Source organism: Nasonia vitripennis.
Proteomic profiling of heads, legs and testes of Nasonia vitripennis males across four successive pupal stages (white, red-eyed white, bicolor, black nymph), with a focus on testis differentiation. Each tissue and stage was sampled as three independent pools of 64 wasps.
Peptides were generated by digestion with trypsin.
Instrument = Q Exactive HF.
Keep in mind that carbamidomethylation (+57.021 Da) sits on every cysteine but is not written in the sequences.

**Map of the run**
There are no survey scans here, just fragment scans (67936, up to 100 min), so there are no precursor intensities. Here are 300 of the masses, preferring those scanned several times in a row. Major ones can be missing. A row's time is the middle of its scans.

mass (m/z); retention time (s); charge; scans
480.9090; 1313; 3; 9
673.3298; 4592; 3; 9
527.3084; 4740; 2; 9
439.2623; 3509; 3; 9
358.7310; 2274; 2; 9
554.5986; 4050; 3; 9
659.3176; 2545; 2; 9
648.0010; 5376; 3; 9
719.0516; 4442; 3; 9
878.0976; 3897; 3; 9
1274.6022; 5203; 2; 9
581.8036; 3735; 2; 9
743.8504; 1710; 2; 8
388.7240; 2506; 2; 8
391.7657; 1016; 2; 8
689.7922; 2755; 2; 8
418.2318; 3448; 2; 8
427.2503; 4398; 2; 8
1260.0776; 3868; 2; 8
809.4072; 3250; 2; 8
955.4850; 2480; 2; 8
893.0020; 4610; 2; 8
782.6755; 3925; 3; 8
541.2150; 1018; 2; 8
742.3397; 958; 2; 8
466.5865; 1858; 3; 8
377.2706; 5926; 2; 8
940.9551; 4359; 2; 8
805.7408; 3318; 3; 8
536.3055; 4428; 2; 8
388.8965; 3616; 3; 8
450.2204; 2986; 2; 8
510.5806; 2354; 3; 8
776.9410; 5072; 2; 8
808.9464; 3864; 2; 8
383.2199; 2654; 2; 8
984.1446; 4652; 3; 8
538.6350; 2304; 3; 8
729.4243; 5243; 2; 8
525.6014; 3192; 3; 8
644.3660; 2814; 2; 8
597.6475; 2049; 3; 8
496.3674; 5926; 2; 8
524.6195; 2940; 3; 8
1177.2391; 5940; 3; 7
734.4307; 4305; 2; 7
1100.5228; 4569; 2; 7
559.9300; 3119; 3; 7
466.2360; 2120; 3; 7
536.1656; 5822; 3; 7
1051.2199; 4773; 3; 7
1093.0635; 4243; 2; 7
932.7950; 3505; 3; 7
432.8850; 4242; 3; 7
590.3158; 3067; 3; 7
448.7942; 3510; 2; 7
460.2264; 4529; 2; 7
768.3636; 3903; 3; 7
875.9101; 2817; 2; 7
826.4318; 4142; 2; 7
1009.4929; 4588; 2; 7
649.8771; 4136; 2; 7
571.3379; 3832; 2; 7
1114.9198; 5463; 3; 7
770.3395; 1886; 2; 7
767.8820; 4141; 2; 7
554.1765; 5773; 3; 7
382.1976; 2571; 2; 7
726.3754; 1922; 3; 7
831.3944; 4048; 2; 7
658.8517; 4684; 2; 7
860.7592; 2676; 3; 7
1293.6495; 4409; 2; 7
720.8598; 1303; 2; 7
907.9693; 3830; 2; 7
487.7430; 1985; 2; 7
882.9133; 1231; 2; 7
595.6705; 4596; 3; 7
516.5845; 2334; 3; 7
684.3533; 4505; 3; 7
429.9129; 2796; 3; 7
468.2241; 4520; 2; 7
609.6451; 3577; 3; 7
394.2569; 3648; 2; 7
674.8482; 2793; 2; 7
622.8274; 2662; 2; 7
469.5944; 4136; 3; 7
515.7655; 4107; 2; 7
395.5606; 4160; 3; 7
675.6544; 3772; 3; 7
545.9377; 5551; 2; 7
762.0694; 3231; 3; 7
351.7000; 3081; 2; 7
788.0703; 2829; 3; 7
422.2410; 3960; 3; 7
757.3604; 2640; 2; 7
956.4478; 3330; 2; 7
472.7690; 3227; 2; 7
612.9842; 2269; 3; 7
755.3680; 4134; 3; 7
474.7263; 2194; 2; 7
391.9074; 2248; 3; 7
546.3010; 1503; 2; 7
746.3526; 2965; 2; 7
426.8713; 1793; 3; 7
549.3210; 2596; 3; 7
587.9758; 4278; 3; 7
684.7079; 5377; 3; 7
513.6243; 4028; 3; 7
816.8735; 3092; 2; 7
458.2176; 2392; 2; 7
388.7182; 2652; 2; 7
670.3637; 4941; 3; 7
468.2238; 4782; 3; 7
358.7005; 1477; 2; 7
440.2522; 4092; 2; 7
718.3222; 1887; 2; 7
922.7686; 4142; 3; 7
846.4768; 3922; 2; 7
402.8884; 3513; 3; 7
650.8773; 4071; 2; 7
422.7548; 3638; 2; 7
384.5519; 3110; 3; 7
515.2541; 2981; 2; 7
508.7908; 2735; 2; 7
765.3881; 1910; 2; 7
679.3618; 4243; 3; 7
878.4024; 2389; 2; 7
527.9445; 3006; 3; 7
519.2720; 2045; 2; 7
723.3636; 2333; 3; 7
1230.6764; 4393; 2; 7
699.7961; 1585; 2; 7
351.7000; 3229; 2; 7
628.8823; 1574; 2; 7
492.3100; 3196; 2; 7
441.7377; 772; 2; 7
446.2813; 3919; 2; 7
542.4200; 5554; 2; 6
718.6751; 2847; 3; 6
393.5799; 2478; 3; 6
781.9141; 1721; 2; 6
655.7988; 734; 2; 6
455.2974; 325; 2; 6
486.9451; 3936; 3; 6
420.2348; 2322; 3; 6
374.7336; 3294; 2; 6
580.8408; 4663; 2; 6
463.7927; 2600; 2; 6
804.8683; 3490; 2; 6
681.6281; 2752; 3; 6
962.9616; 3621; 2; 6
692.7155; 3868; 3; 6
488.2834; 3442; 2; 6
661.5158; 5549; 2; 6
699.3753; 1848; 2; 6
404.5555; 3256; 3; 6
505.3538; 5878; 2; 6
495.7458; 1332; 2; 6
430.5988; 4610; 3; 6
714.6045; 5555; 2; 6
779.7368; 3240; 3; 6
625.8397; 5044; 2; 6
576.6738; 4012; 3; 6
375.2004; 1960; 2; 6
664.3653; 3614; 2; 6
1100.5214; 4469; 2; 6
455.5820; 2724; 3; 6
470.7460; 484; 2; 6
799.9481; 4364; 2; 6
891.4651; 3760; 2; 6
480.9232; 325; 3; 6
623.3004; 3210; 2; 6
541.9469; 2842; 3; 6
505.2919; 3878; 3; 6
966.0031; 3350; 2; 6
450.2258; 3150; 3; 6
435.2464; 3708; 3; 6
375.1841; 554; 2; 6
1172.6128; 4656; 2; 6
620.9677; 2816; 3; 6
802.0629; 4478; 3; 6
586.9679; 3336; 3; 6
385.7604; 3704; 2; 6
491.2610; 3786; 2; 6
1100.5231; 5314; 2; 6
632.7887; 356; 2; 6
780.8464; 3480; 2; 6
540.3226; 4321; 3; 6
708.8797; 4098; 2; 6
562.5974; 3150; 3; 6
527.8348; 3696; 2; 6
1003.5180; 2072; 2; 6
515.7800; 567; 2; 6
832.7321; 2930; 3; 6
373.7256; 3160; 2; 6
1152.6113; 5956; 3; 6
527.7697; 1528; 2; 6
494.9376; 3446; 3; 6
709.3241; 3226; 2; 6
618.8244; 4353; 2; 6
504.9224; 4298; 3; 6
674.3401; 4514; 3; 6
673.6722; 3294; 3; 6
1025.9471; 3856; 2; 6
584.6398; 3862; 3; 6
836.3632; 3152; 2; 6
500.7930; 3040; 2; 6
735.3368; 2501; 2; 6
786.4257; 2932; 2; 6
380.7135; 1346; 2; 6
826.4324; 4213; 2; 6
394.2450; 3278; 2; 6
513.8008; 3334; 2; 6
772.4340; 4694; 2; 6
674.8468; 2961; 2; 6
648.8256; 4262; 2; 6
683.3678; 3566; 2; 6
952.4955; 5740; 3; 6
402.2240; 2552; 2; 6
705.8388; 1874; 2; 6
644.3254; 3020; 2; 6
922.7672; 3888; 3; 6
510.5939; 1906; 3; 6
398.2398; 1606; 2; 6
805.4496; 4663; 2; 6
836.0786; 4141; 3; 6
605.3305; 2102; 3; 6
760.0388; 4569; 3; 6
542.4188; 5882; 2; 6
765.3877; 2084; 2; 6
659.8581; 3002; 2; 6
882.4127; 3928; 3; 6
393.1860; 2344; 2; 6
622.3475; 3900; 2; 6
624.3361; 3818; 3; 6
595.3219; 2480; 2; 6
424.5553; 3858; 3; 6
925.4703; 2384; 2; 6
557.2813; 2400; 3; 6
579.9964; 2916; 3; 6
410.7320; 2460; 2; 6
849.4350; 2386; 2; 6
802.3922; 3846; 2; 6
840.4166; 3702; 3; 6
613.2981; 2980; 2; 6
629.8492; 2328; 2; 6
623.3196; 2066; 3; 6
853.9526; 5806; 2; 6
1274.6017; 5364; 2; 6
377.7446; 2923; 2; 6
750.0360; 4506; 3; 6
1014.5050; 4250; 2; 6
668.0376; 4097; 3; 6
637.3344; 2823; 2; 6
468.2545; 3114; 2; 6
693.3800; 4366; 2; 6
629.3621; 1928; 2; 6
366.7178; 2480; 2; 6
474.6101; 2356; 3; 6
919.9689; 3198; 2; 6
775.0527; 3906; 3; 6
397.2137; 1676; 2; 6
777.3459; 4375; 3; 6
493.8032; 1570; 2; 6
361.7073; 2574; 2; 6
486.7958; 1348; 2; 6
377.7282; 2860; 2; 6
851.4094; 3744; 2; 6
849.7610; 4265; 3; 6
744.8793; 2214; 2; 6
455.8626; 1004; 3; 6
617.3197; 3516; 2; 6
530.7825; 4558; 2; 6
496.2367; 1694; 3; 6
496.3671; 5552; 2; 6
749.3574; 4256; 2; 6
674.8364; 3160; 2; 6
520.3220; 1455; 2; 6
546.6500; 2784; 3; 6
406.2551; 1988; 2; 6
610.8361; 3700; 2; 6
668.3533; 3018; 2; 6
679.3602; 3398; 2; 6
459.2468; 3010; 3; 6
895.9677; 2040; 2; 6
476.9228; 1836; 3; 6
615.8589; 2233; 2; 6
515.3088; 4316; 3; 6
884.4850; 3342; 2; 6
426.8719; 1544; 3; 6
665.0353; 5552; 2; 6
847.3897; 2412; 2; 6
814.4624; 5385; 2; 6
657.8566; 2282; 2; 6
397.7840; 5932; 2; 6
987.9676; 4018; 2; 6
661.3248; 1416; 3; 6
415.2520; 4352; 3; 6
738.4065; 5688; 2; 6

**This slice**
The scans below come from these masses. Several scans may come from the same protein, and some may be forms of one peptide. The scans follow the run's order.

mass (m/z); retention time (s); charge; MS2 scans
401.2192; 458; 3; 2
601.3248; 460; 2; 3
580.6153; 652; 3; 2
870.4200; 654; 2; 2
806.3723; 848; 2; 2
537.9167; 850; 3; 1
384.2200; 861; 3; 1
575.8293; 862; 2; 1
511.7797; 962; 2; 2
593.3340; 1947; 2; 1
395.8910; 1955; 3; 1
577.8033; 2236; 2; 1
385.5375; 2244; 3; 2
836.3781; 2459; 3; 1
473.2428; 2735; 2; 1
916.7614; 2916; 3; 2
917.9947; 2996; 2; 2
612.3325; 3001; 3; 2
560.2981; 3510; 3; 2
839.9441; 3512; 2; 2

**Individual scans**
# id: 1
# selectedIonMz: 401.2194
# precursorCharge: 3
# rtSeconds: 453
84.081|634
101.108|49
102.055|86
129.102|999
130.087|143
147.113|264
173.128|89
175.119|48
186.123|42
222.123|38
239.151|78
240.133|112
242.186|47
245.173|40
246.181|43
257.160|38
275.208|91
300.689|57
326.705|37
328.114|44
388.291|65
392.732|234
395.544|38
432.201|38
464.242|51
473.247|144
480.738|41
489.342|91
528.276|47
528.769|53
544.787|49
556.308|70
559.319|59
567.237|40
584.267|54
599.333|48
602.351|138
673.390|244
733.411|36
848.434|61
ID: KQPDDETIKK
Confidence: 0.99
Runners-up: none close
Protein: Uncharacterized protein (A0A7M7H8L2)
Labelled peaks: 84.081 = Imm-K-17 | 101.108 = a1 | 102.055 = Imm-E | 129.102 = y1-18 | 130.087 = y1-17 | 147.113 = y1 | 239.151 = b2-18 | 240.133 = b2-17 | 245.173 = y4^2+ | 257.160 = b2 | 275.208 = y2 | 300.689 = y5-18^2+ | 328.114 = internal PDD | 388.291 = y3 | 395.544 = p-17^3+ | 464.242 = y8-18^2+ | 473.247 = y8^2+ | 489.342 = y4 | 528.276 = b9^2+ | 528.769 = y9-17^2+ | 567.237 = b5-17 | 584.267 = b5 | 733.411 = y6 | 848.434 = y7

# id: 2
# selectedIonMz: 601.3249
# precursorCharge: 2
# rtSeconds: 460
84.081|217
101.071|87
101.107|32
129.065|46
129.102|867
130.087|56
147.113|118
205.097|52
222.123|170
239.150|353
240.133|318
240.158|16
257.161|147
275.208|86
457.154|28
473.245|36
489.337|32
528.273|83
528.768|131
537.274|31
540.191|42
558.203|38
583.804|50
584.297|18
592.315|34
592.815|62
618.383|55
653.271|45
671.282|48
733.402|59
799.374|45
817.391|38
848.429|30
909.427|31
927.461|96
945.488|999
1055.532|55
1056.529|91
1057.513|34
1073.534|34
The same neutral mass as scan 1, in a different charge state and at about the same time. Shared peaks include that scan's b2, b9^2+, y1, y2, y4, y6, y7 and y8^2+.
ID: KQPDDETIKK
Confidence: 0.99
Runners-up: none close
Protein: Uncharacterized protein (A0A7M7H8L2)
Labelled peaks: 84.081 = Imm-K-17 | 101.071 = Imm-Q | 101.107 = a1 | 129.102 = y1-18 | 130.087 = y1-17 | 147.113 = y1 | 239.150 = b2-18 | 240.133 = b2-17 | 257.161 = b2 | 275.208 = y2 | 457.154 = internal PDDE | 473.245 = y8^2+ | 489.337 = y4 | 528.273 = b9^2+ | 528.768 = y9-17^2+ | 537.274 = y9^2+ | 558.203 = internal PDDET | 592.315 = p-18^2+ | 592.815 = p-17^2+ | 618.383 = y5 | 671.282 = internal PDDETI | 733.402 = y6 | 848.429 = y7 | 909.427 = b8-18 | 927.461 = y8-18 | 945.488 = y8 | 1055.532 = b9 | 1056.529 = y9-17 | 1073.534 = y9

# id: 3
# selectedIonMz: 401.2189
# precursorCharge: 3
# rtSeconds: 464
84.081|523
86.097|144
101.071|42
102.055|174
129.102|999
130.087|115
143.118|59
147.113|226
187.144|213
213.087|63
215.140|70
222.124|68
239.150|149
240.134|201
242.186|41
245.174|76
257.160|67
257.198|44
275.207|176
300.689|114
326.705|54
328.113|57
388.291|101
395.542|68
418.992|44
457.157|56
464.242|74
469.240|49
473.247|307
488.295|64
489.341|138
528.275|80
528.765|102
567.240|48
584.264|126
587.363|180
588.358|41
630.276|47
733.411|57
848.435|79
The same neutral mass as scan 2, at another charge and at about the same time. Shared peaks include that scan's b2, b9^2+, y1, y2, y4, y6, y7 and y8^2+.
ID: KQPDDETIKK
Confidence: 0.99
Runners-up: none close
Protein: Uncharacterized protein (A0A7M7H8L2)
Labelled peaks: 84.081 = Imm-K-17 | 86.097 = Imm-L/I | 101.071 = Imm-Q | 102.055 = Imm-E | 129.102 = y1-18 | 130.087 = y1-17 | 147.113 = y1 | 187.144 = internal TI-28 | 213.087 = internal PD | 215.140 = internal TI | 239.150 = b2-18 | 240.134 = b2-17 | 242.186 = internal IK | 245.174 = y4^2+ | 257.160 = b2 | 257.198 = y2-18 | 275.207 = y2 | 300.689 = y5-18^2+ | 328.113 = internal PDD | 388.291 = y3 | 395.542 = p-17^3+ | 457.157 = internal PDDE | 464.242 = y8-18^2+ | 469.240 = b4 | 473.247 = y8^2+ | 489.341 = y4 | 528.275 = b9^2+ | 528.765 = y9-17^2+ | 567.240 = b5-17 | 584.264 = b5 | 733.411 = y6 | 848.435 = y7

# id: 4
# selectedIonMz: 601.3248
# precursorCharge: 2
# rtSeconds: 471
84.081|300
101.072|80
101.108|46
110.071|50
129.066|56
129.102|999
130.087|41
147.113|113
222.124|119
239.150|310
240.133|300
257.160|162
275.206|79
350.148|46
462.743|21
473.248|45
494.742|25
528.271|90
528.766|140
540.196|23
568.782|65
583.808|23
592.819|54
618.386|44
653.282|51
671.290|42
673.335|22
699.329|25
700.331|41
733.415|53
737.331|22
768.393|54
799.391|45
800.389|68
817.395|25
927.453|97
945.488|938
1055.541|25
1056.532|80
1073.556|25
The same neutral mass as scan 3, at another charge and at about the same time. Recurring here: that scan's b2, b9^2+, y1, y2, y6 and y8^2+.
ID: KQPDDETIKK
Confidence: 0.99
Runners-up: none close
Protein: Uncharacterized protein (A0A7M7H8L2)
Labelled peaks: 84.081 = Imm-K-17 | 101.072 = Imm-Q | 101.108 = a1 | 129.102 = y1-18 | 130.087 = y1-17 | 147.113 = y1 | 239.150 = b2-18 | 240.133 = b2-17 | 257.160 = b2 | 275.206 = y2 | 473.248 = y8^2+ | 528.271 = b9^2+ | 528.766 = y9-17^2+ | 592.819 = p-17^2+ | 618.386 = y5 | 671.290 = internal PDDETI | 733.415 = y6 | 927.453 = b8 | 945.488 = y8 | 1055.541 = b9 | 1056.532 = y9-17 | 1073.556 = y9

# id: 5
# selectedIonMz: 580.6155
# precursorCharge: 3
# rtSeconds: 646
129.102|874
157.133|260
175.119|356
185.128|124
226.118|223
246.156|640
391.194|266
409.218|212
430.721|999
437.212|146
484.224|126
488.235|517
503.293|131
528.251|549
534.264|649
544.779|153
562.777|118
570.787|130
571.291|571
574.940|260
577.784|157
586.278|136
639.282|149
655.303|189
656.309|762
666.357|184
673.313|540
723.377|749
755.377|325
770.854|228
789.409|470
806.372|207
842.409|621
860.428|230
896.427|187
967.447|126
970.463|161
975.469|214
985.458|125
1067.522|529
ID: KAAEDASPQSVQHSER
Confidence: 0.99
Runners-up: none close
Protein: Uncharacterized protein (A0A7M7H8L2)
Labelled peaks: 175.119 = y1 | 226.118 = internal PQ | 391.194 = y3 | 484.224 = b10-18^2+ | 528.251 = y4 | 534.264 = y9^2+ | 574.940 = p-17^3+ | 577.784 = y10^2+ | 586.278 = b6 | 639.282 = y5-17 | 655.303 = b7-18 | 656.309 = y5 | 673.313 = b7 | 755.377 = y6 | 770.854 = y14^2+ | 806.372 = y15^2+ | 842.409 = y7 | 967.447 = b10-18 | 970.463 = y8 | 985.458 = b10 | 1067.522 = y9

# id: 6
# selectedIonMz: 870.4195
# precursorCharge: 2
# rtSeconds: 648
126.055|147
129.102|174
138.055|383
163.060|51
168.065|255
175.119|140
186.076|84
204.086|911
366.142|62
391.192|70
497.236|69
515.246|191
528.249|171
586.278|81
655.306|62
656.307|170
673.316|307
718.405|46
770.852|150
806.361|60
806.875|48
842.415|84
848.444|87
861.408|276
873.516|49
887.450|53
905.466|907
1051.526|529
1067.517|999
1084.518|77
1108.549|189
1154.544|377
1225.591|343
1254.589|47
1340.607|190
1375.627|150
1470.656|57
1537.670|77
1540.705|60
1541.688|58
Same neutral mass as scan 5, in a different charge state and at about the same time. Recurring here: scan 5's y1, y3, y4, y5, y7, y9, y14^2+ and y15^2+.
ID: KAAEDASPQSVQHSER
Confidence: 0.99
Runners-up: none close
Protein: Uncharacterized protein (A0A7M7H8L2)
Labelled peaks: 175.119 = y1 | 391.192 = y3 | 497.236 = b5-18 | 515.246 = b5 | 528.249 = y4 | 586.278 = b6 | 655.306 = b7-18 | 656.307 = y5 | 673.316 = b7 | 770.852 = y14^2+ | 806.361 = y15^2+ | 842.415 = y7 | 861.408 = p-18^2+ | 1067.517 = y9 | 1084.518 = b11 | 1154.544 = y10 | 1225.591 = y11 | 1340.607 = y12 | 1540.705 = y14

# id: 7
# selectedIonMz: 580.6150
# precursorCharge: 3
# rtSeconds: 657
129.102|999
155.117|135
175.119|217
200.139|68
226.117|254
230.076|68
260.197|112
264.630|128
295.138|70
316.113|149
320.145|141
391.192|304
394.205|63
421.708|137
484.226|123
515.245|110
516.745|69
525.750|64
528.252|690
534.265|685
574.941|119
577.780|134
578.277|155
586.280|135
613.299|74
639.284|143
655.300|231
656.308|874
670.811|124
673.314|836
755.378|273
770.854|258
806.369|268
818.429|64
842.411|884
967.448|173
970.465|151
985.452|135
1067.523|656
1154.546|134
Same neutral mass as scan 6, in a different charge state and at about the same time. The peaks in common include that scan's y3, y4, y5, y7, y9, y10, y14^2+ and y15^2+.
ID: KAAEDASPQSVQHSER
Confidence: 0.99
Runners-up: none close
Protein: Uncharacterized protein (A0A7M7H8L2)
Labelled peaks: 175.119 = y1 | 200.139 = b2 | 226.117 = internal PQ | 264.630 = y4^2+ | 316.113 = internal AED | 320.145 = y5-17^2+ | 391.192 = y3 | 421.708 = y7^2+ | 484.226 = b10-18^2+ | 515.245 = b5 | 525.750 = y9-17^2+ | 528.252 = y4 | 534.265 = y9^2+ | 574.941 = p-17^3+ | 577.780 = y10^2+ | 578.277 = y10^2+ M+1 | 586.280 = b6 | 613.299 = y11^2+ | 639.284 = y5-17 | 655.300 = b7-18 | 656.308 = y5 | 670.811 = y12^2+ | 673.314 = b7 | 755.378 = y6 | 770.854 = y14^2+ | 806.369 = y15^2+ | 842.411 = y7 | 967.448 = b10-18 | 970.465 = y8 | 985.452 = b10 | 1067.523 = y9 | 1154.546 = y10

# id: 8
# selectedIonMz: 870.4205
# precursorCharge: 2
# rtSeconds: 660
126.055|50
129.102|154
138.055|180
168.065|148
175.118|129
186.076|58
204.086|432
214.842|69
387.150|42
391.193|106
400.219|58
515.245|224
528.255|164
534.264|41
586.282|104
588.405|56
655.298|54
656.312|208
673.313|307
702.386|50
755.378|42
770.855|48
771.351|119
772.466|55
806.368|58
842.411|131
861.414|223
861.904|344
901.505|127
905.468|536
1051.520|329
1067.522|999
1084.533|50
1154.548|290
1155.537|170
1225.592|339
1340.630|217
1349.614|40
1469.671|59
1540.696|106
Same neutral mass as scan 5, in a different charge state and at about the same time. The peaks in common include that scan's y4, y5, y6, y7, y9, y9^2+, y14^2+ and y15^2+.
ID: KAAEDASPQSVQHSER
Confidence: 0.99
Runners-up: none close
Protein: Uncharacterized protein (A0A7M7H8L2)
Labelled peaks: 175.118 = y1 | 387.150 = internal AAED | 391.193 = y3 | 400.219 = b4 | 515.245 = b5 | 528.255 = y4 | 534.264 = y9^2+ | 586.282 = b6 | 655.298 = b7-18 | 656.312 = y5 | 673.313 = b7 | 755.378 = y6 | 770.855 = y14^2+ | 806.368 = y15^2+ | 842.411 = y7 | 861.414 = p-18^2+ | 861.904 = p-17^2+ | 1067.522 = y9 | 1084.533 = b11 | 1154.548 = y10 | 1225.592 = y11 | 1340.630 = y12 | 1469.671 = y13 | 1540.696 = y14

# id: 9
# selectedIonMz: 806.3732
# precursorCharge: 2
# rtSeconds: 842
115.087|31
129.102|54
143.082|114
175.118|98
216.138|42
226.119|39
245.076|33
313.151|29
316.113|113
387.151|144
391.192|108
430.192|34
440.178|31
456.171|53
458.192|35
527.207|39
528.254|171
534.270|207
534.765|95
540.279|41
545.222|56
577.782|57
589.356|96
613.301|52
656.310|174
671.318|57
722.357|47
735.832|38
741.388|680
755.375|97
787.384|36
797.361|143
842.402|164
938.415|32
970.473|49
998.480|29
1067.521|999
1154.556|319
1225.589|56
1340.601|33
Relative to scan 7, this peptide measures about 128.09 Da lighter. The peaks in common include that scan's y6, y7, y8, y9, y9^2+, y10, y10^2+ and y11^2+. Moved by the same mass: scan 7's b5 to 387.151 (b4 here), b6 to 458.192 (b5 here), b7 to 545.222 (b6 here).
ID: AAEDASPQSVQHSER
Confidence: 0.99
Runners-up: none close
Protein: Uncharacterized protein (A0A7M7H8L2)
Labelled peaks: 115.087 = a2 | 143.082 = b2 | 175.118 = y1 | 226.119 = internal PQ | 245.076 = internal ED | 313.151 = internal SPQ | 316.113 = internal AED | 387.151 = b4 | 391.192 = y3 | 430.192 = a5 | 440.178 = b5-18 | 458.192 = b5 | 527.207 = b6-18 | 528.254 = y4 | 534.270 = y9^2+ | 540.279 = internal PQSVQ | 545.222 = b6 | 577.782 = y10^2+ | 613.301 = y11^2+ | 656.310 = y5 | 755.375 = y6 | 797.361 = p-18^2+ | 842.402 = y7 | 938.415 = b10-18 | 970.473 = y8 | 1067.521 = y9 | 1154.556 = y10 | 1225.589 = y11 | 1340.601 = y12

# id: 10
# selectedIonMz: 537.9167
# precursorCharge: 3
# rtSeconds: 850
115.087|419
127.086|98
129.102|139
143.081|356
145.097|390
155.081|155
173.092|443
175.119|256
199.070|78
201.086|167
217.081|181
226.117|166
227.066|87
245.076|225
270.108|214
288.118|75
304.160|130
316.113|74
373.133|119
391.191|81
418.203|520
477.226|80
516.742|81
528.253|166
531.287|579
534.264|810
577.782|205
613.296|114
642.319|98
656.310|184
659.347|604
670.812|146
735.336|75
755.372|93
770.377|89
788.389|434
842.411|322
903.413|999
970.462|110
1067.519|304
The same neutral mass as scan 9, in a different charge state and at about the same time. Recurring here: that scan's y5, y6, y7, y8, y9, y9^2+, y10^2+ and y11^2+.
ID: AAEDASPQSVQHSER
Confidence: 0.99
Runners-up: none close
Protein: Uncharacterized protein (A0A7M7H8L2)
Labelled peaks: 115.087 = a2 | 143.081 = b2 | 175.119 = y1 | 304.160 = y2 | 316.113 = internal AED | 391.191 = y3 | 477.226 = y8-17^2+ | 528.253 = y4 | 534.264 = y9^2+ | 577.782 = y10^2+ | 613.296 = y11^2+ | 656.310 = y5 | 670.812 = y12^2+ | 735.336 = y13^2+ | 755.372 = y6 | 842.411 = y7 | 970.462 = y8 | 1067.519 = y9

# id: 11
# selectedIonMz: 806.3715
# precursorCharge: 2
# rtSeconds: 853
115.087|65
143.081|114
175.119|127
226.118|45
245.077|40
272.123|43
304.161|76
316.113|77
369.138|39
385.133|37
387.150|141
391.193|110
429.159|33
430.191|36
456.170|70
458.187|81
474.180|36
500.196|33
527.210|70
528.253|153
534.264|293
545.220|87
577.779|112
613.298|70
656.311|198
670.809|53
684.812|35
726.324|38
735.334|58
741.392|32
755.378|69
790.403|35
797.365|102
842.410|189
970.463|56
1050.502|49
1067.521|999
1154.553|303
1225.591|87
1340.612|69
The same neutral mass as scan 10, at another charge and at about the same time. The peaks in common include scan 10's y7, y8, y9, y9^2+, y10^2+, y11^2+, y12^2+ and y13^2+.
ID: AAEDASPQSVQHSER
Confidence: 0.99
Runners-up: none close
Protein: Uncharacterized protein (A0A7M7H8L2)
Labelled peaks: 115.087 = a2 | 143.081 = b2 | 175.119 = y1 | 226.118 = internal PQ | 245.077 = internal ED | 272.123 = b3 | 304.161 = y2 | 316.113 = internal AED | 369.138 = b4-18 | 387.150 = b4 | 391.193 = y3 | 430.191 = a5 | 458.187 = b5 | 527.210 = b6-18 | 528.253 = y4 | 534.264 = y9^2+ | 545.220 = b6 | 577.779 = y10^2+ | 613.298 = y11^2+ | 656.311 = y5 | 670.809 = y12^2+ | 726.324 = y13-18^2+ | 735.334 = y13^2+ | 755.378 = y6 | 797.365 = p-18^2+ | 842.410 = y7 | 970.463 = y8 | 1050.502 = y9-17 | 1067.521 = y9 | 1154.553 = y10 | 1225.591 = y11 | 1340.612 = y12

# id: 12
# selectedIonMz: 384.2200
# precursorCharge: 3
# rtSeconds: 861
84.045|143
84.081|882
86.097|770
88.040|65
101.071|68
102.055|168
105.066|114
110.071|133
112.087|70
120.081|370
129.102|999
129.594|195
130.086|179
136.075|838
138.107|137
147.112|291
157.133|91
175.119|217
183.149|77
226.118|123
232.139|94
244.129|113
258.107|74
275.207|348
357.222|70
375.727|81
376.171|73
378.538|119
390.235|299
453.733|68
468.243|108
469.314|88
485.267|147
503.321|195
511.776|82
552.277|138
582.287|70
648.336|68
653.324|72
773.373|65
ID: KVQEYLDKK
Confidence: 0.99
Runners-up: none close
Protein: Uncharacterized protein (A0A7M7H8L2)
Labelled peaks: 84.045 = Imm-E-18 | 84.081 = Imm-K-17 | 86.097 = Imm-L/I | 88.040 = Imm-D | 101.071 = Imm-Q | 102.055 = Imm-E | 129.102 = y1-18 | 129.594 = y2-17^2+ | 130.086 = y1-17 | 136.075 = Imm-Y | 138.107 = y2^2+ | 147.112 = y1 | 244.129 = internal DK | 258.107 = internal QE | 275.207 = y2 | 378.538 = p-17^3+ | 390.235 = y3 | 453.733 = y7-17^2+ | 468.243 = b4-17 | 485.267 = b4 | 503.321 = y4 | 511.776 = y8^2+ | 648.336 = b5

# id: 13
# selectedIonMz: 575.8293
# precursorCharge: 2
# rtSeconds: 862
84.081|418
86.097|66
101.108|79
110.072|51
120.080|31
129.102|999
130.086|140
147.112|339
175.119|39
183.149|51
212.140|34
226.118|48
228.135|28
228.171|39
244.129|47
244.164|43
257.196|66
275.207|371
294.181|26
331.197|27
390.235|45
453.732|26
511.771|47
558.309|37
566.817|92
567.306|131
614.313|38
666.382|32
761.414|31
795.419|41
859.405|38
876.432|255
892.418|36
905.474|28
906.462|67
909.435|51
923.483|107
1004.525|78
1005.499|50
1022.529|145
The same neutral mass as scan 12, in a different charge state and at about the same time. Recurring here: that scan's y1, y2, y3 and y8^2+.
ID: KVQEYLDKK
Confidence: 0.99
Runners-up: none close
Protein: Uncharacterized protein (A0A7M7H8L2)
Labelled peaks: 84.081 = Imm-K-17 | 86.097 = Imm-L/I | 101.108 = a1 | 129.102 = y1-18 | 130.086 = y1-17 | 147.112 = y1 | 228.135 = internal VQ | 228.171 = b2 | 244.129 = internal DK | 257.196 = y2-18 | 275.207 = y2 | 390.235 = y3 | 453.732 = y7-17^2+ | 511.771 = y8^2+ | 566.817 = p-18^2+ | 567.306 = p-17^2+ | 666.382 = y5 | 761.414 = b6 | 795.419 = y6 | 859.405 = b7-17 | 876.432 = b7 | 905.474 = y7-18 | 906.462 = y7-17 | 923.483 = y7 | 1004.525 = b8

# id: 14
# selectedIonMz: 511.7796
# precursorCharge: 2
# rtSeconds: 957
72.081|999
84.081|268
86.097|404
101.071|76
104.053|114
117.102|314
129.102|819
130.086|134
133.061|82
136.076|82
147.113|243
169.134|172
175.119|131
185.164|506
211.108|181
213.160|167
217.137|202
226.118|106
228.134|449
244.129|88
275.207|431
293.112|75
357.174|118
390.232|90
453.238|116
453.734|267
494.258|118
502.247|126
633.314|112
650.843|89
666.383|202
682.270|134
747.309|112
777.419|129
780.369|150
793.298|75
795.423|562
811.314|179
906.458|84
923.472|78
Relative to scan 12, the neutral mass is about 128.09 Da lighter. The peaks in common include scan 12's y1, y2 and y3. Shifted by that mass: that scan's b4 to 357.174 (b3 here).
ID: VQEYLDKK
Confidence: 0.99
Runners-up: none close
Protein: Uncharacterized protein (A0A7M7H8L2)
Labelled peaks: 72.081 = Imm-V | 84.081 = Imm-K-17 | 86.097 = Imm-L/I | 101.071 = Imm-Q | 129.102 = y1-18 | 130.086 = y1-17 | 136.076 = Imm-Y | 147.113 = y1 | 211.108 = b2-17 | 228.134 = b2 | 244.129 = internal DK | 275.207 = y2 | 293.112 = internal EY | 357.174 = b3 | 390.232 = y3 | 453.238 = y7-18^2+ | 453.734 = y7-17^2+ | 633.314 = b5 | 666.383 = y5 | 777.419 = y6-18 | 795.423 = y6 | 906.458 = y7-17 | 923.472 = y7

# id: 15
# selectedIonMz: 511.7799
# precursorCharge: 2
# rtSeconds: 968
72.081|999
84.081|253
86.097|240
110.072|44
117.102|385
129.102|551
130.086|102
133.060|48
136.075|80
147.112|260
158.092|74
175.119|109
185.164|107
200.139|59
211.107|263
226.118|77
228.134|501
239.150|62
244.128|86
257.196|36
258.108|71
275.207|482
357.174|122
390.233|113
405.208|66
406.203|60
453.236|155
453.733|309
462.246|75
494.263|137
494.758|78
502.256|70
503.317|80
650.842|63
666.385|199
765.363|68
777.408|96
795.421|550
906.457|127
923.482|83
The same precursor as scan 14 and at about the same time. Shared peaks include that scan's b2, b3, y1, y2, y3, y5, y6 and y7.
ID: VQEYLDKK
Confidence: 0.99
Runners-up: none close
Protein: Uncharacterized protein (A0A7M7H8L2)
Labelled peaks: 72.081 = Imm-V | 84.081 = Imm-K-17 | 86.097 = Imm-L/I | 129.102 = y1-18 | 130.086 = y1-17 | 136.075 = Imm-Y | 147.112 = y1 | 200.139 = a2 | 211.107 = b2-17 | 228.134 = b2 | 244.128 = internal DK | 257.196 = y2-18 | 258.108 = internal QE | 275.207 = y2 | 357.174 = b3 | 390.233 = y3 | 453.236 = y7-18^2+ | 453.733 = y7-17^2+ | 462.246 = y7^2+ | 503.317 = y4 | 666.385 = y5 | 777.408 = y6-18 | 795.421 = y6 | 906.457 = y7-17 | 923.482 = y7

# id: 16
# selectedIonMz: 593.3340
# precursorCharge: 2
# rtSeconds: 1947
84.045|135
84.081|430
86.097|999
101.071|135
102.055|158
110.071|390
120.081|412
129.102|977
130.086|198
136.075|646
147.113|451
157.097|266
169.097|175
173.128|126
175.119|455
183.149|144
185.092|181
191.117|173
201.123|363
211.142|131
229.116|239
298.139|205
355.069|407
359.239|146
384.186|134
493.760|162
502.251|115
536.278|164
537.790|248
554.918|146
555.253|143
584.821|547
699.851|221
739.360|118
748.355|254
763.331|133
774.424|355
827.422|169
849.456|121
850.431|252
ID: RVAEELEIAR
Confidence: 0.60
Runners-up: none close
Protein: Uncharacterized protein (A0A7M7H8L2), if the peptide is right
Labelled peaks: 84.045 = Imm-E-18 | 86.097 = Imm-L/I | 102.055 = Imm-E | 175.119 = y1 | 359.239 = y3 | 584.821 = p-17^2+ | 827.422 = b7

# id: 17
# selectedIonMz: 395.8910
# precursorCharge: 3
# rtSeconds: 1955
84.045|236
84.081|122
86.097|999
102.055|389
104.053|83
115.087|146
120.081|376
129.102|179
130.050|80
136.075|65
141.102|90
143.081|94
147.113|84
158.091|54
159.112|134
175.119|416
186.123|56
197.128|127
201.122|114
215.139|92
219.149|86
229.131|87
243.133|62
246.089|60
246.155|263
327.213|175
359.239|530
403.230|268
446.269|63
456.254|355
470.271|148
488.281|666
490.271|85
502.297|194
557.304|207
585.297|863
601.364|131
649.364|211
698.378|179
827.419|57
ID: RVAEELEIAR
Confidence: 0.99
Runners-up: none close
Protein: Uncharacterized protein (A0A7M7H8L2)
Labelled peaks: 84.045 = Imm-E-18 | 86.097 = Imm-L/I | 102.055 = Imm-E | 158.091 = y1-17 | 175.119 = y1 | 215.139 = internal EL-28 | 229.131 = y2-17 | 243.133 = internal EL | 246.155 = y2 | 327.213 = b3 | 359.239 = y3 | 456.254 = b4 | 470.271 = y4-18 | 488.281 = y4 | 557.304 = a5 | 585.297 = b5 | 601.364 = y5 | 698.378 = b6 | 827.419 = b7

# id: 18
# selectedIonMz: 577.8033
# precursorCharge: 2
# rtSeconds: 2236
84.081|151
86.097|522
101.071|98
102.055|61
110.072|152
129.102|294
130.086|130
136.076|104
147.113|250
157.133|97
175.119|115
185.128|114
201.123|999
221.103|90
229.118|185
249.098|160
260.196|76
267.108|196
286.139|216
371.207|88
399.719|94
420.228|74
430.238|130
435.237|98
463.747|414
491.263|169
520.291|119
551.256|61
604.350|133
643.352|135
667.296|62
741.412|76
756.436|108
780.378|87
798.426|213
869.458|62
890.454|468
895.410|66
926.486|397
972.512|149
ID: DIGAGHLACIK
Confidence: 0.99
Runners-up: none close
Protein: Uncharacterized protein (A0A7M7H8L2)
Labelled peaks: 84.081 = Imm-K-17 | 86.097 = Imm-L/I | 110.072 = Imm-H | 129.102 = y1-18 | 130.086 = y1-17 | 147.113 = y1 | 157.133 = internal LA-28 | 185.128 = internal LA | 201.123 = a2 | 229.118 = b2 | 260.196 = y2 | 286.139 = b3 | 371.207 = y6^2+ | 399.719 = y7^2+ | 420.228 = y3 | 435.237 = y8^2+ | 463.747 = y9^2+ | 491.263 = y4 | 520.291 = y10^2+ | 551.256 = b6 | 604.350 = y5 | 741.412 = y6 | 798.426 = y7 | 869.458 = y8 | 895.410 = b9 | 926.486 = y9

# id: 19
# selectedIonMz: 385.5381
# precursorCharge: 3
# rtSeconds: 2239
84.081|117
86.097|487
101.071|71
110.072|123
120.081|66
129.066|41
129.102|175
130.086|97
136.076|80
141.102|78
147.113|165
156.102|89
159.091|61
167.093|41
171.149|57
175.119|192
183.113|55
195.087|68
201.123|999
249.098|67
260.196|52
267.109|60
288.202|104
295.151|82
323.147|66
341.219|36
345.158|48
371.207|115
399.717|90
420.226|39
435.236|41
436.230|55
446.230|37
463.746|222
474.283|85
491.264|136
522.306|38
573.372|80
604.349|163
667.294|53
The same neutral mass as scan 18, in a different charge state and at about the same time. The peaks in common include that scan's y2, y3, y4, y5, y6^2+, y7^2+, y8^2+ and y9^2+.
ID: DIGAGHLACIK
Confidence: 0.99
Runners-up: none close
Protein: Uncharacterized protein (A0A7M7H8L2)
Labelled peaks: 84.081 = Imm-K-17 | 86.097 = Imm-L/I | 101.071 = internal GA-28 | 110.072 = Imm-H | 129.066 = internal GA | 129.102 = y1-18 | 130.086 = y1-17 | 147.113 = y1 | 167.093 = internal GH-28 | 195.087 = internal GH | 201.123 = a2 | 260.196 = y2 | 323.147 = internal GAGH | 345.158 = internal LAC | 371.207 = y6^2+ | 399.717 = y7^2+ | 420.226 = y3 | 435.236 = y8^2+ | 463.746 = y9^2+ | 491.264 = y4 | 604.349 = y5

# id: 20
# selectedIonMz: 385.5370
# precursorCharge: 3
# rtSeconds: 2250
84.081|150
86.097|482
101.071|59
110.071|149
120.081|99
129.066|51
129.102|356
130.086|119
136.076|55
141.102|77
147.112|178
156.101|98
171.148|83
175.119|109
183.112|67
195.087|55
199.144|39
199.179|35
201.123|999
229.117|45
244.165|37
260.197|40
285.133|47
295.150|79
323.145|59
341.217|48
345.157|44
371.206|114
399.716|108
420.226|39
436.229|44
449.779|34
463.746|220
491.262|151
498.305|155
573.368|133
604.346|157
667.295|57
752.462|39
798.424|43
Same neutral mass as scan 18, at another charge and at about the same time. Recurring here: that scan's y2, y3, y4, y5, y6^2+, y7, y7^2+ and y9^2+.
ID: DIGAGHLACIK
Confidence: 0.99
Runners-up: none close
Protein: Uncharacterized protein (A0A7M7H8L2)
Labelled peaks: 84.081 = Imm-K-17 | 86.097 = Imm-L/I | 101.071 = internal GA-28 | 110.071 = Imm-H | 129.066 = internal GA | 129.102 = y1-18 | 130.086 = y1-17 | 147.112 = y1 | 195.087 = internal GH | 201.123 = a2 | 229.117 = b2 | 260.197 = y2 | 323.145 = internal GAGH | 345.157 = internal LAC | 371.206 = y6^2+ | 399.716 = y7^2+ | 420.226 = y3 | 463.746 = y9^2+ | 491.262 = y4 | 604.346 = y5 | 798.424 = y7

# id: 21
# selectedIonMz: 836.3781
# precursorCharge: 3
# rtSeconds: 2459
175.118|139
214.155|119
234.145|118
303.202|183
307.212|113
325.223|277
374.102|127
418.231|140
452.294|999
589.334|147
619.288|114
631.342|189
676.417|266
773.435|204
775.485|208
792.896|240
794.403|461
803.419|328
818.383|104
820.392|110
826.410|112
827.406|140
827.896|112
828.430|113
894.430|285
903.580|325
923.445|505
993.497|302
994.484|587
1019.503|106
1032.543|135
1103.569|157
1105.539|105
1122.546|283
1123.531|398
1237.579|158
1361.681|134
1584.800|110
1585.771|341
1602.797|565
ID: KPVPENNDVEDM[Oxidation]EAEYNVDGVK
Confidence: 0.99
Runners-up: none close
Protein: Uncharacterized protein (A0A7M7H8L2)
Labelled peaks: 303.202 = y3 | 307.212 = b3-18 | 325.223 = b3 | 418.231 = y4 | 619.288 = b11^2+ | 631.342 = y6 | 794.403 = y7 | 894.430 = b8 | 923.445 = y8 | 993.497 = b9 | 994.484 = y9 | 1122.546 = b10 | 1123.531 = y10 | 1237.579 = b11

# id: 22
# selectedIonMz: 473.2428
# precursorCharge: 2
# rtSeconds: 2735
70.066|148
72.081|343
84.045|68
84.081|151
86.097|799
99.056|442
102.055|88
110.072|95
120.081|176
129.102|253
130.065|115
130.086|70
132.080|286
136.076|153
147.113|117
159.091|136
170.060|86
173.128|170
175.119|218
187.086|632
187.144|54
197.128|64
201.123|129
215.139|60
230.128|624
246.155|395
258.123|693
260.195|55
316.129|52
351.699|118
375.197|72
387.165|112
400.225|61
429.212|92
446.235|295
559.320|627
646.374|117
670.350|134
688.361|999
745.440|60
ID: AWELAEAR
Confidence: 0.99
Runners-up: none close
Protein: Uncharacterized protein (A0A7M7H8L2)
Labelled peaks: 84.045 = Imm-E-18 | 86.097 = Imm-L/I | 102.055 = Imm-E | 159.091 = Imm-W | 175.119 = y1 | 230.128 = a2 | 246.155 = y2 | 258.123 = b2 | 316.129 = internal WE | 375.197 = y3 | 387.165 = b3 | 429.212 = y4-17 | 446.235 = y4 | 559.320 = y5 | 670.350 = y6-18 | 688.361 = y6

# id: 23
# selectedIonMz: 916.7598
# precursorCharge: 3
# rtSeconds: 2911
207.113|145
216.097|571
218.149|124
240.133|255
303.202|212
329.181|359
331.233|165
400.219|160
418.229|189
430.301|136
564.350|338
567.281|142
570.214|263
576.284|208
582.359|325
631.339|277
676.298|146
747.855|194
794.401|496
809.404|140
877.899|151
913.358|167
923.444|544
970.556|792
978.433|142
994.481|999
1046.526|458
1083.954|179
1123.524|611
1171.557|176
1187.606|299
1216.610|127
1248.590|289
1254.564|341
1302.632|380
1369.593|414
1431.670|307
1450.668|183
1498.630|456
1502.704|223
Relative to scan 21, this peptide measures about 241.15 Da heavier. Shared peaks include scan 21's y3, y4, y6, y7, y8, y9 and y10.
ID: EKKPVPENNDVEDMEAEYNVDGVK
Confidence: 0.99
Runners-up: none close
Protein: Uncharacterized protein (A0A7M7H8L2)
Labelled peaks: 240.133 = b2-18 | 303.202 = y3 | 400.219 = y4-18 | 418.229 = y4 | 564.350 = b5-18 | 567.281 = b10-18^2+ | 570.214 = internal PENND | 576.284 = b10^2+ | 582.359 = b5 | 631.339 = y6 | 676.298 = y12-18^2+ | 747.855 = b13^2+ | 794.401 = y7 | 877.899 = b15^2+ | 923.444 = y8 | 994.481 = y9 | 1083.954 = y19^2+ | 1123.524 = y10 | 1254.564 = y11 | 1369.593 = y12 | 1498.630 = y13

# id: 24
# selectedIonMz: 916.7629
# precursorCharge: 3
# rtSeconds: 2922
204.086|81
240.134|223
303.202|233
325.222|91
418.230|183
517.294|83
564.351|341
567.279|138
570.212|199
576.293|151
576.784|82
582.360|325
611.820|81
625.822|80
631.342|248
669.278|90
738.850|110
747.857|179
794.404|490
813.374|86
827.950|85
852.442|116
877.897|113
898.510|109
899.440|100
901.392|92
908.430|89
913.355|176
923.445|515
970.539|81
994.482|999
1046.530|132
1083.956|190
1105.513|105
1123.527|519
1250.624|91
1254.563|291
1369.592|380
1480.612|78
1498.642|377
The same precursor as scan 23 and at about the same time. Shared peaks include scan 23's y7, y8, y9, y10, y11, y12, y13 and y19^2+.
ID: EKKPVPENNDVEDMEAEYNVDGVK
Confidence: 0.99
Runners-up: none close
Protein: Uncharacterized protein (A0A7M7H8L2)
Labelled peaks: 240.134 = b2-18 | 303.202 = y3 | 325.222 = internal KPV | 418.230 = y4 | 517.294 = y5 | 564.351 = b5-18 | 567.279 = b10-18^2+ | 570.212 = internal PENND | 576.293 = b10^2+ | 582.360 = b5 | 625.822 = b11^2+ | 631.342 = y6 | 669.278 = internal PENNDV | 738.850 = b13-18^2+ | 747.857 = b13^2+ | 794.404 = y7 | 813.374 = b14^2+ | 877.897 = b15^2+ | 923.445 = y8 | 994.482 = y9 | 1083.956 = y19^2+ | 1105.513 = y10-18 | 1123.527 = y10 | 1250.624 = b11 | 1254.563 = y11 | 1369.592 = y12 | 1480.612 = y13-18 | 1498.642 = y13

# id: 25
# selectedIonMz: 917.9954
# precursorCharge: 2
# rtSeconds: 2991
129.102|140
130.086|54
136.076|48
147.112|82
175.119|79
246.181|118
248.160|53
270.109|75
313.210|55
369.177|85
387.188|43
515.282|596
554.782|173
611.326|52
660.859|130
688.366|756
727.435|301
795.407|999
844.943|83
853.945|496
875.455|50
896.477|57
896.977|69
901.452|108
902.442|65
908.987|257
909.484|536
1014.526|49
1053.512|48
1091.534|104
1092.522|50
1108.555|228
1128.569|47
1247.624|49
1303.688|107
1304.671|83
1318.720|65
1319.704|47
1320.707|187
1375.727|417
ID: RRPYYTVGDLVPGDVK
Confidence: 0.90
Runners-up: none close
Protein: Uncharacterized protein (A0A7M7H8L2)
Labelled peaks: 129.102 = y1-18 | 130.086 = y1-17 | 136.076 = Imm-Y | 147.112 = y1 | 246.181 = y2 | 270.109 = internal PGD | 313.210 = b2 | 369.177 = internal VPGD | 515.282 = y5 | 554.782 = b9^2+ | 611.326 = b10^2+ | 660.859 = b11^2+ | 727.435 = y7 | 795.407 = b14^2+ | 844.943 = b15^2+ | 908.987 = p-18^2+ | 909.484 = p-17^2+ | 1091.534 = b9-17 | 1108.555 = b9 | 1303.688 = b11-17 | 1320.707 = b11

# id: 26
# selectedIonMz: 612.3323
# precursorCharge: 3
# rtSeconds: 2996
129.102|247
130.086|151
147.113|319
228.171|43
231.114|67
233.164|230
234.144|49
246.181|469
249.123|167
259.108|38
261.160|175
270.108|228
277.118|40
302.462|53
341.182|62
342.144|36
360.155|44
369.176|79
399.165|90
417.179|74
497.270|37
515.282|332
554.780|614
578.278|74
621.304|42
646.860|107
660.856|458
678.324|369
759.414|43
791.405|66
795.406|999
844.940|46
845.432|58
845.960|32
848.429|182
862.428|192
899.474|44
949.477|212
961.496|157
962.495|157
Same neutral mass as scan 25, in a different charge state and at about the same time. Recurring here: scan 25's b9^2+, b11^2+, b14^2+, b15^2+, y1, y2 and y5.
ID: RRPYYTVGDLVPGDVK
Confidence: 0.90
Runners-up: none close
Protein: Uncharacterized protein (A0A7M7H8L2)
Labelled peaks: 129.102 = y1-18 | 130.086 = y1-17 | 147.113 = y1 | 228.171 = y2-18 | 246.181 = y2 | 270.108 = internal PGD | 369.176 = internal VPGD | 497.270 = b8^2+ | 515.282 = y5 | 554.780 = b9^2+ | 660.856 = b11^2+ | 795.406 = b14^2+ | 844.940 = b15^2+ | 899.474 = y9
Probable co-eluting peptide: EFTGLGNCLSK (2+), giving 234.144 = y2 | 277.118 = b2 | 621.304 = y5 | 678.324 = y6 | 791.405 = y7 | 848.429 = y8 | 949.477 = y9

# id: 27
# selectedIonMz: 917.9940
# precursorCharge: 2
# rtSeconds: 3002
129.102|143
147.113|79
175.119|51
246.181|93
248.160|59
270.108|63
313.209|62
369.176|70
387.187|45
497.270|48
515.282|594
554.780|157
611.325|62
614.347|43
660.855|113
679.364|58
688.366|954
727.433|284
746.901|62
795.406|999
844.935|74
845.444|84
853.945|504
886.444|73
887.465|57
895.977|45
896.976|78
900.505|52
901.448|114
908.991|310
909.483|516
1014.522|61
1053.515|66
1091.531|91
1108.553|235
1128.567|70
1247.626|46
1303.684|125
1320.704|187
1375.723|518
The same neutral mass as scan 26, in a different charge state and at about the same time. Shared peaks include scan 26's b8^2+, b9^2+, b11^2+, b14^2+, b15^2+, y1, y2 and y5.
ID: RRPYYTVGDLVPGDVK
Confidence: 0.90
Runners-up: none close
Protein: Uncharacterized protein (A0A7M7H8L2)
Labelled peaks: 129.102 = y1-18 | 147.113 = y1 | 246.181 = y2 | 270.108 = internal PGD | 313.209 = b2 | 369.176 = internal VPGD | 497.270 = b8^2+ | 515.282 = y5 | 554.780 = b9^2+ | 611.325 = b10^2+ | 614.347 = y6 | 660.855 = b11^2+ | 727.433 = y7 | 795.406 = b14^2+ | 844.935 = b15^2+ | 845.444 = b15^2+ M+1 | 908.991 = p-18^2+ | 909.483 = p-17^2+ | 1091.531 = b9-17 | 1108.553 = b9 | 1303.684 = b11-17 | 1320.704 = b11

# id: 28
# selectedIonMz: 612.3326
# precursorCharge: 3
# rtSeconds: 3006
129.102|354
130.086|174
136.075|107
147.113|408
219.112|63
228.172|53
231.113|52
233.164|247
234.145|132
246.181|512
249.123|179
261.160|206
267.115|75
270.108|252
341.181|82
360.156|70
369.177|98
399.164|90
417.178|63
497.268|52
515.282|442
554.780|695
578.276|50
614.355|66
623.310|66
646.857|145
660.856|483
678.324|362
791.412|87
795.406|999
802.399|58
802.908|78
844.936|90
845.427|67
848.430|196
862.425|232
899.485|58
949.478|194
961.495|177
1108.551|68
Same neutral mass as scan 25, at another charge and at about the same time. Recurring here: scan 25's b9, b9^2+, b11^2+, b14^2+, b15^2+, y1, y2 and y5.
ID: RRPYYTVGDLVPGDVK
Confidence: 0.90
Runners-up: none close
Protein: Uncharacterized protein (A0A7M7H8L2)
Labelled peaks: 129.102 = y1-18 | 130.086 = y1-17 | 136.075 = Imm-Y | 147.113 = y1 | 228.172 = y2-18 | 246.181 = y2 | 270.108 = internal PGD | 369.177 = internal VPGD | 497.268 = b8^2+ | 515.282 = y5 | 554.780 = b9^2+ | 614.355 = y6 | 660.856 = b11^2+ | 795.406 = b14^2+ | 844.936 = b15^2+ | 899.485 = y9 | 1108.551 = b9
Probable co-eluting peptide: EFTGLGNCLSK (2+), giving 234.145 = y2 | 678.324 = y6 | 791.412 = y7 | 848.430 = y8 | 949.478 = y9

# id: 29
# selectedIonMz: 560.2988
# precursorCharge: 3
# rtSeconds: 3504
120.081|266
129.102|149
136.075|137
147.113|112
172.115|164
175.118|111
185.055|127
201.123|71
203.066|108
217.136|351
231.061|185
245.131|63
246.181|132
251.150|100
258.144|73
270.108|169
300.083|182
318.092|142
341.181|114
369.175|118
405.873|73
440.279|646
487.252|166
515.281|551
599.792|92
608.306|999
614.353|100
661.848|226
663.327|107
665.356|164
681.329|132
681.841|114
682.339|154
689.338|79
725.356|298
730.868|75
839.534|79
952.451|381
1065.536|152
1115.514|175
Against scan 27, the neutral mass is about 156.10 Da lighter. The peaks in common include scan 27's y1, y2, y5 and y6. Moved by the same mass: scan 27's b9 to 952.451 (b8 here).
ID: RPYYTVGDLVPGDVK
Confidence: 0.90
Runners-up: none close
Protein: Uncharacterized protein (A0A7M7H8L2)
Labelled peaks: 129.102 = y1-18 | 136.075 = Imm-Y | 147.113 = y1 | 246.181 = y2 | 258.144 = y5^2+ | 270.108 = internal PGD | 369.175 = internal VPGD | 515.281 = y5 | 614.353 = y6 | 663.327 = b5-18 | 681.329 = b5 | 952.451 = b8 | 1065.536 = b9

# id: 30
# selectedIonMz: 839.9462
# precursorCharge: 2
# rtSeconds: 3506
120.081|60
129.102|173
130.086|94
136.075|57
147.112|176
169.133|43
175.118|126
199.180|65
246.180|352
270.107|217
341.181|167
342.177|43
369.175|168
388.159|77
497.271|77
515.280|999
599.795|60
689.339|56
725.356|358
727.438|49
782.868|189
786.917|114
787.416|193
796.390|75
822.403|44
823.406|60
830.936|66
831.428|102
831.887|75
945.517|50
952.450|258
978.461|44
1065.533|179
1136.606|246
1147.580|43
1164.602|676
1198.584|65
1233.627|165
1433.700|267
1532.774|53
The same neutral mass as scan 29, in a different charge state and at about the same time. Shared peaks include that scan's b8, b9, y1, y2 and y5.
ID: RPYYTVGDLVPGDVK
Confidence: 0.90
Runners-up: none close
Protein: Uncharacterized protein (A0A7M7H8L2)
Labelled peaks: 129.102 = y1-18 | 130.086 = y1-17 | 136.075 = Imm-Y | 147.112 = y1 | 246.180 = y2 | 270.107 = internal PGD | 369.175 = internal VPGD | 497.271 = y5-18 | 515.280 = y5 | 727.438 = y7 | 830.936 = p-18^2+ | 831.428 = p-17^2+ | 952.450 = b8 | 1065.533 = b9 | 1136.606 = a10 | 1147.580 = b10-17 | 1164.602 = b10 | 1433.700 = b13 | 1532.774 = b14

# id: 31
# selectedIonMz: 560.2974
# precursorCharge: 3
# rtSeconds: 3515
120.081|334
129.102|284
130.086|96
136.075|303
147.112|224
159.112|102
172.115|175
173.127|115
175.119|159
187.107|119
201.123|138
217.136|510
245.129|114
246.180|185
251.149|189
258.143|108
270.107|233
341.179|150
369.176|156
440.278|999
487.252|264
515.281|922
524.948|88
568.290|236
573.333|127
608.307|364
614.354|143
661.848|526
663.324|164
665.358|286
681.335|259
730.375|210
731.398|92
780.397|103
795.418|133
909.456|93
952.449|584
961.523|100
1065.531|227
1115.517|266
Same precursor as scan 29 and at about the same time. Recurring here: scan 29's b5, b8, b9, y1, y2, y5, y5^2+ and y6.
ID: RPYYTVGDLVPGDVK
Confidence: 0.99
Runners-up: none close
Protein: Uncharacterized protein (A0A7M7H8L2)
Labelled peaks: 129.102 = y1-18 | 130.086 = y1-17 | 136.075 = Imm-Y | 147.112 = y1 | 246.180 = y2 | 258.143 = y5^2+ | 270.107 = internal PGD | 369.176 = internal VPGD | 515.281 = y5 | 614.354 = y6 | 663.324 = b5-18 | 681.335 = b5 | 780.397 = b6 | 952.449 = b8 | 1065.531 = b9

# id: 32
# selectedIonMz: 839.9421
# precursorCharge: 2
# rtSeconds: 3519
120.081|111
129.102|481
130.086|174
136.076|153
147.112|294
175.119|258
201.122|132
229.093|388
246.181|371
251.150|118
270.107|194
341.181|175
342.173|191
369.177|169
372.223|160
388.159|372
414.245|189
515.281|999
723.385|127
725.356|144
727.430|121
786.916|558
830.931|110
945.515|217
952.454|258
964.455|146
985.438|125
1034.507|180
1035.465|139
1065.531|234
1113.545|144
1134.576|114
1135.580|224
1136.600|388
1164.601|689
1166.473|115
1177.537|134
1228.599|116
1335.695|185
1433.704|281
Same neutral mass as scan 31, in a different charge state and at about the same time. Shared peaks include scan 31's b8, b9, y1, y2 and y5.
ID: RPYYTVGDLVPGDVK
Confidence: 0.90
Runners-up: none close
Protein: Uncharacterized protein (A0A7M7H8L2)
Labelled peaks: 129.102 = y1-18 | 130.086 = y1-17 | 136.076 = Imm-Y | 147.112 = y1 | 246.181 = y2 | 270.107 = internal PGD | 369.177 = internal VPGD | 515.281 = y5 | 727.430 = y7 | 830.931 = p-18^2+ | 952.454 = b8 | 1065.531 = b9 | 1136.600 = a10 | 1164.601 = b10 | 1433.704 = b13

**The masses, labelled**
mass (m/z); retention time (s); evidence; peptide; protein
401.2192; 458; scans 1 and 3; KQPDDETIKK; Uncharacterized protein (A0A7M7H8L2)
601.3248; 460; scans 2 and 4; KQPDDETIKK; Uncharacterized protein (A0A7M7H8L2)
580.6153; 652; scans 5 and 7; KAAEDASPQSVQHSER; Uncharacterized protein (A0A7M7H8L2)
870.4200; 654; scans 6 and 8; KAAEDASPQSVQHSER; Uncharacterized protein (A0A7M7H8L2)
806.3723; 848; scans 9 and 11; AAEDASPQSVQHSER; Uncharacterized protein (A0A7M7H8L2)
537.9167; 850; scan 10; AAEDASPQSVQHSER; Uncharacterized protein (A0A7M7H8L2)
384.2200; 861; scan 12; KVQEYLDKK; Uncharacterized protein (A0A7M7H8L2)
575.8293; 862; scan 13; KVQEYLDKK; Uncharacterized protein (A0A7M7H8L2)
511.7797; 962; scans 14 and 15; VQEYLDKK; Uncharacterized protein (A0A7M7H8L2)
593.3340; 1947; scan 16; RVAEELEIAR (uncertain); Uncharacterized protein (A0A7M7H8L2), if the peptide is right
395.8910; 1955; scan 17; RVAEELEIAR; Uncharacterized protein (A0A7M7H8L2)
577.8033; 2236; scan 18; DIGAGHLACIK; Uncharacterized protein (A0A7M7H8L2)
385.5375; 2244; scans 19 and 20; DIGAGHLACIK; Uncharacterized protein (A0A7M7H8L2)
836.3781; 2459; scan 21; KPVPENNDVEDM[Oxidation]EAEYNVDGVK; Uncharacterized protein (A0A7M7H8L2)
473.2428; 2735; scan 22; AWELAEAR; Uncharacterized protein (A0A7M7H8L2)
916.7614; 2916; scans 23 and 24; EKKPVPENNDVEDMEAEYNVDGVK; Uncharacterized protein (A0A7M7H8L2)
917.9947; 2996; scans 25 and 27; RRPYYTVGDLVPGDVK; Uncharacterized protein (A0A7M7H8L2)
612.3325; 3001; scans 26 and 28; RRPYYTVGDLVPGDVK; Uncharacterized protein (A0A7M7H8L2)
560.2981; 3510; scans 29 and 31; RPYYTVGDLVPGDVK; Uncharacterized protein (A0A7M7H8L2)
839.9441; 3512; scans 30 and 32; RPYYTVGDLVPGDVK; Uncharacterized protein (A0A7M7H8L2)

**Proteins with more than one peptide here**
- Scans 1, 2, 3, 4, 5, 6, 7, 8, 9, 10, 11, 12, 13, 14, 15, 17, 18, 19, 20, 21, 22, 23, 24, 25, 26, 27, 28, 29, 30, 31 and 32: 12 peptides of Uncharacterized protein (A0A7M7H8L2). These scans cover residues 197-207, 217-232, 246-261, 323-364 and 376-393 of its 724 residues. Scan 16 may belong here too.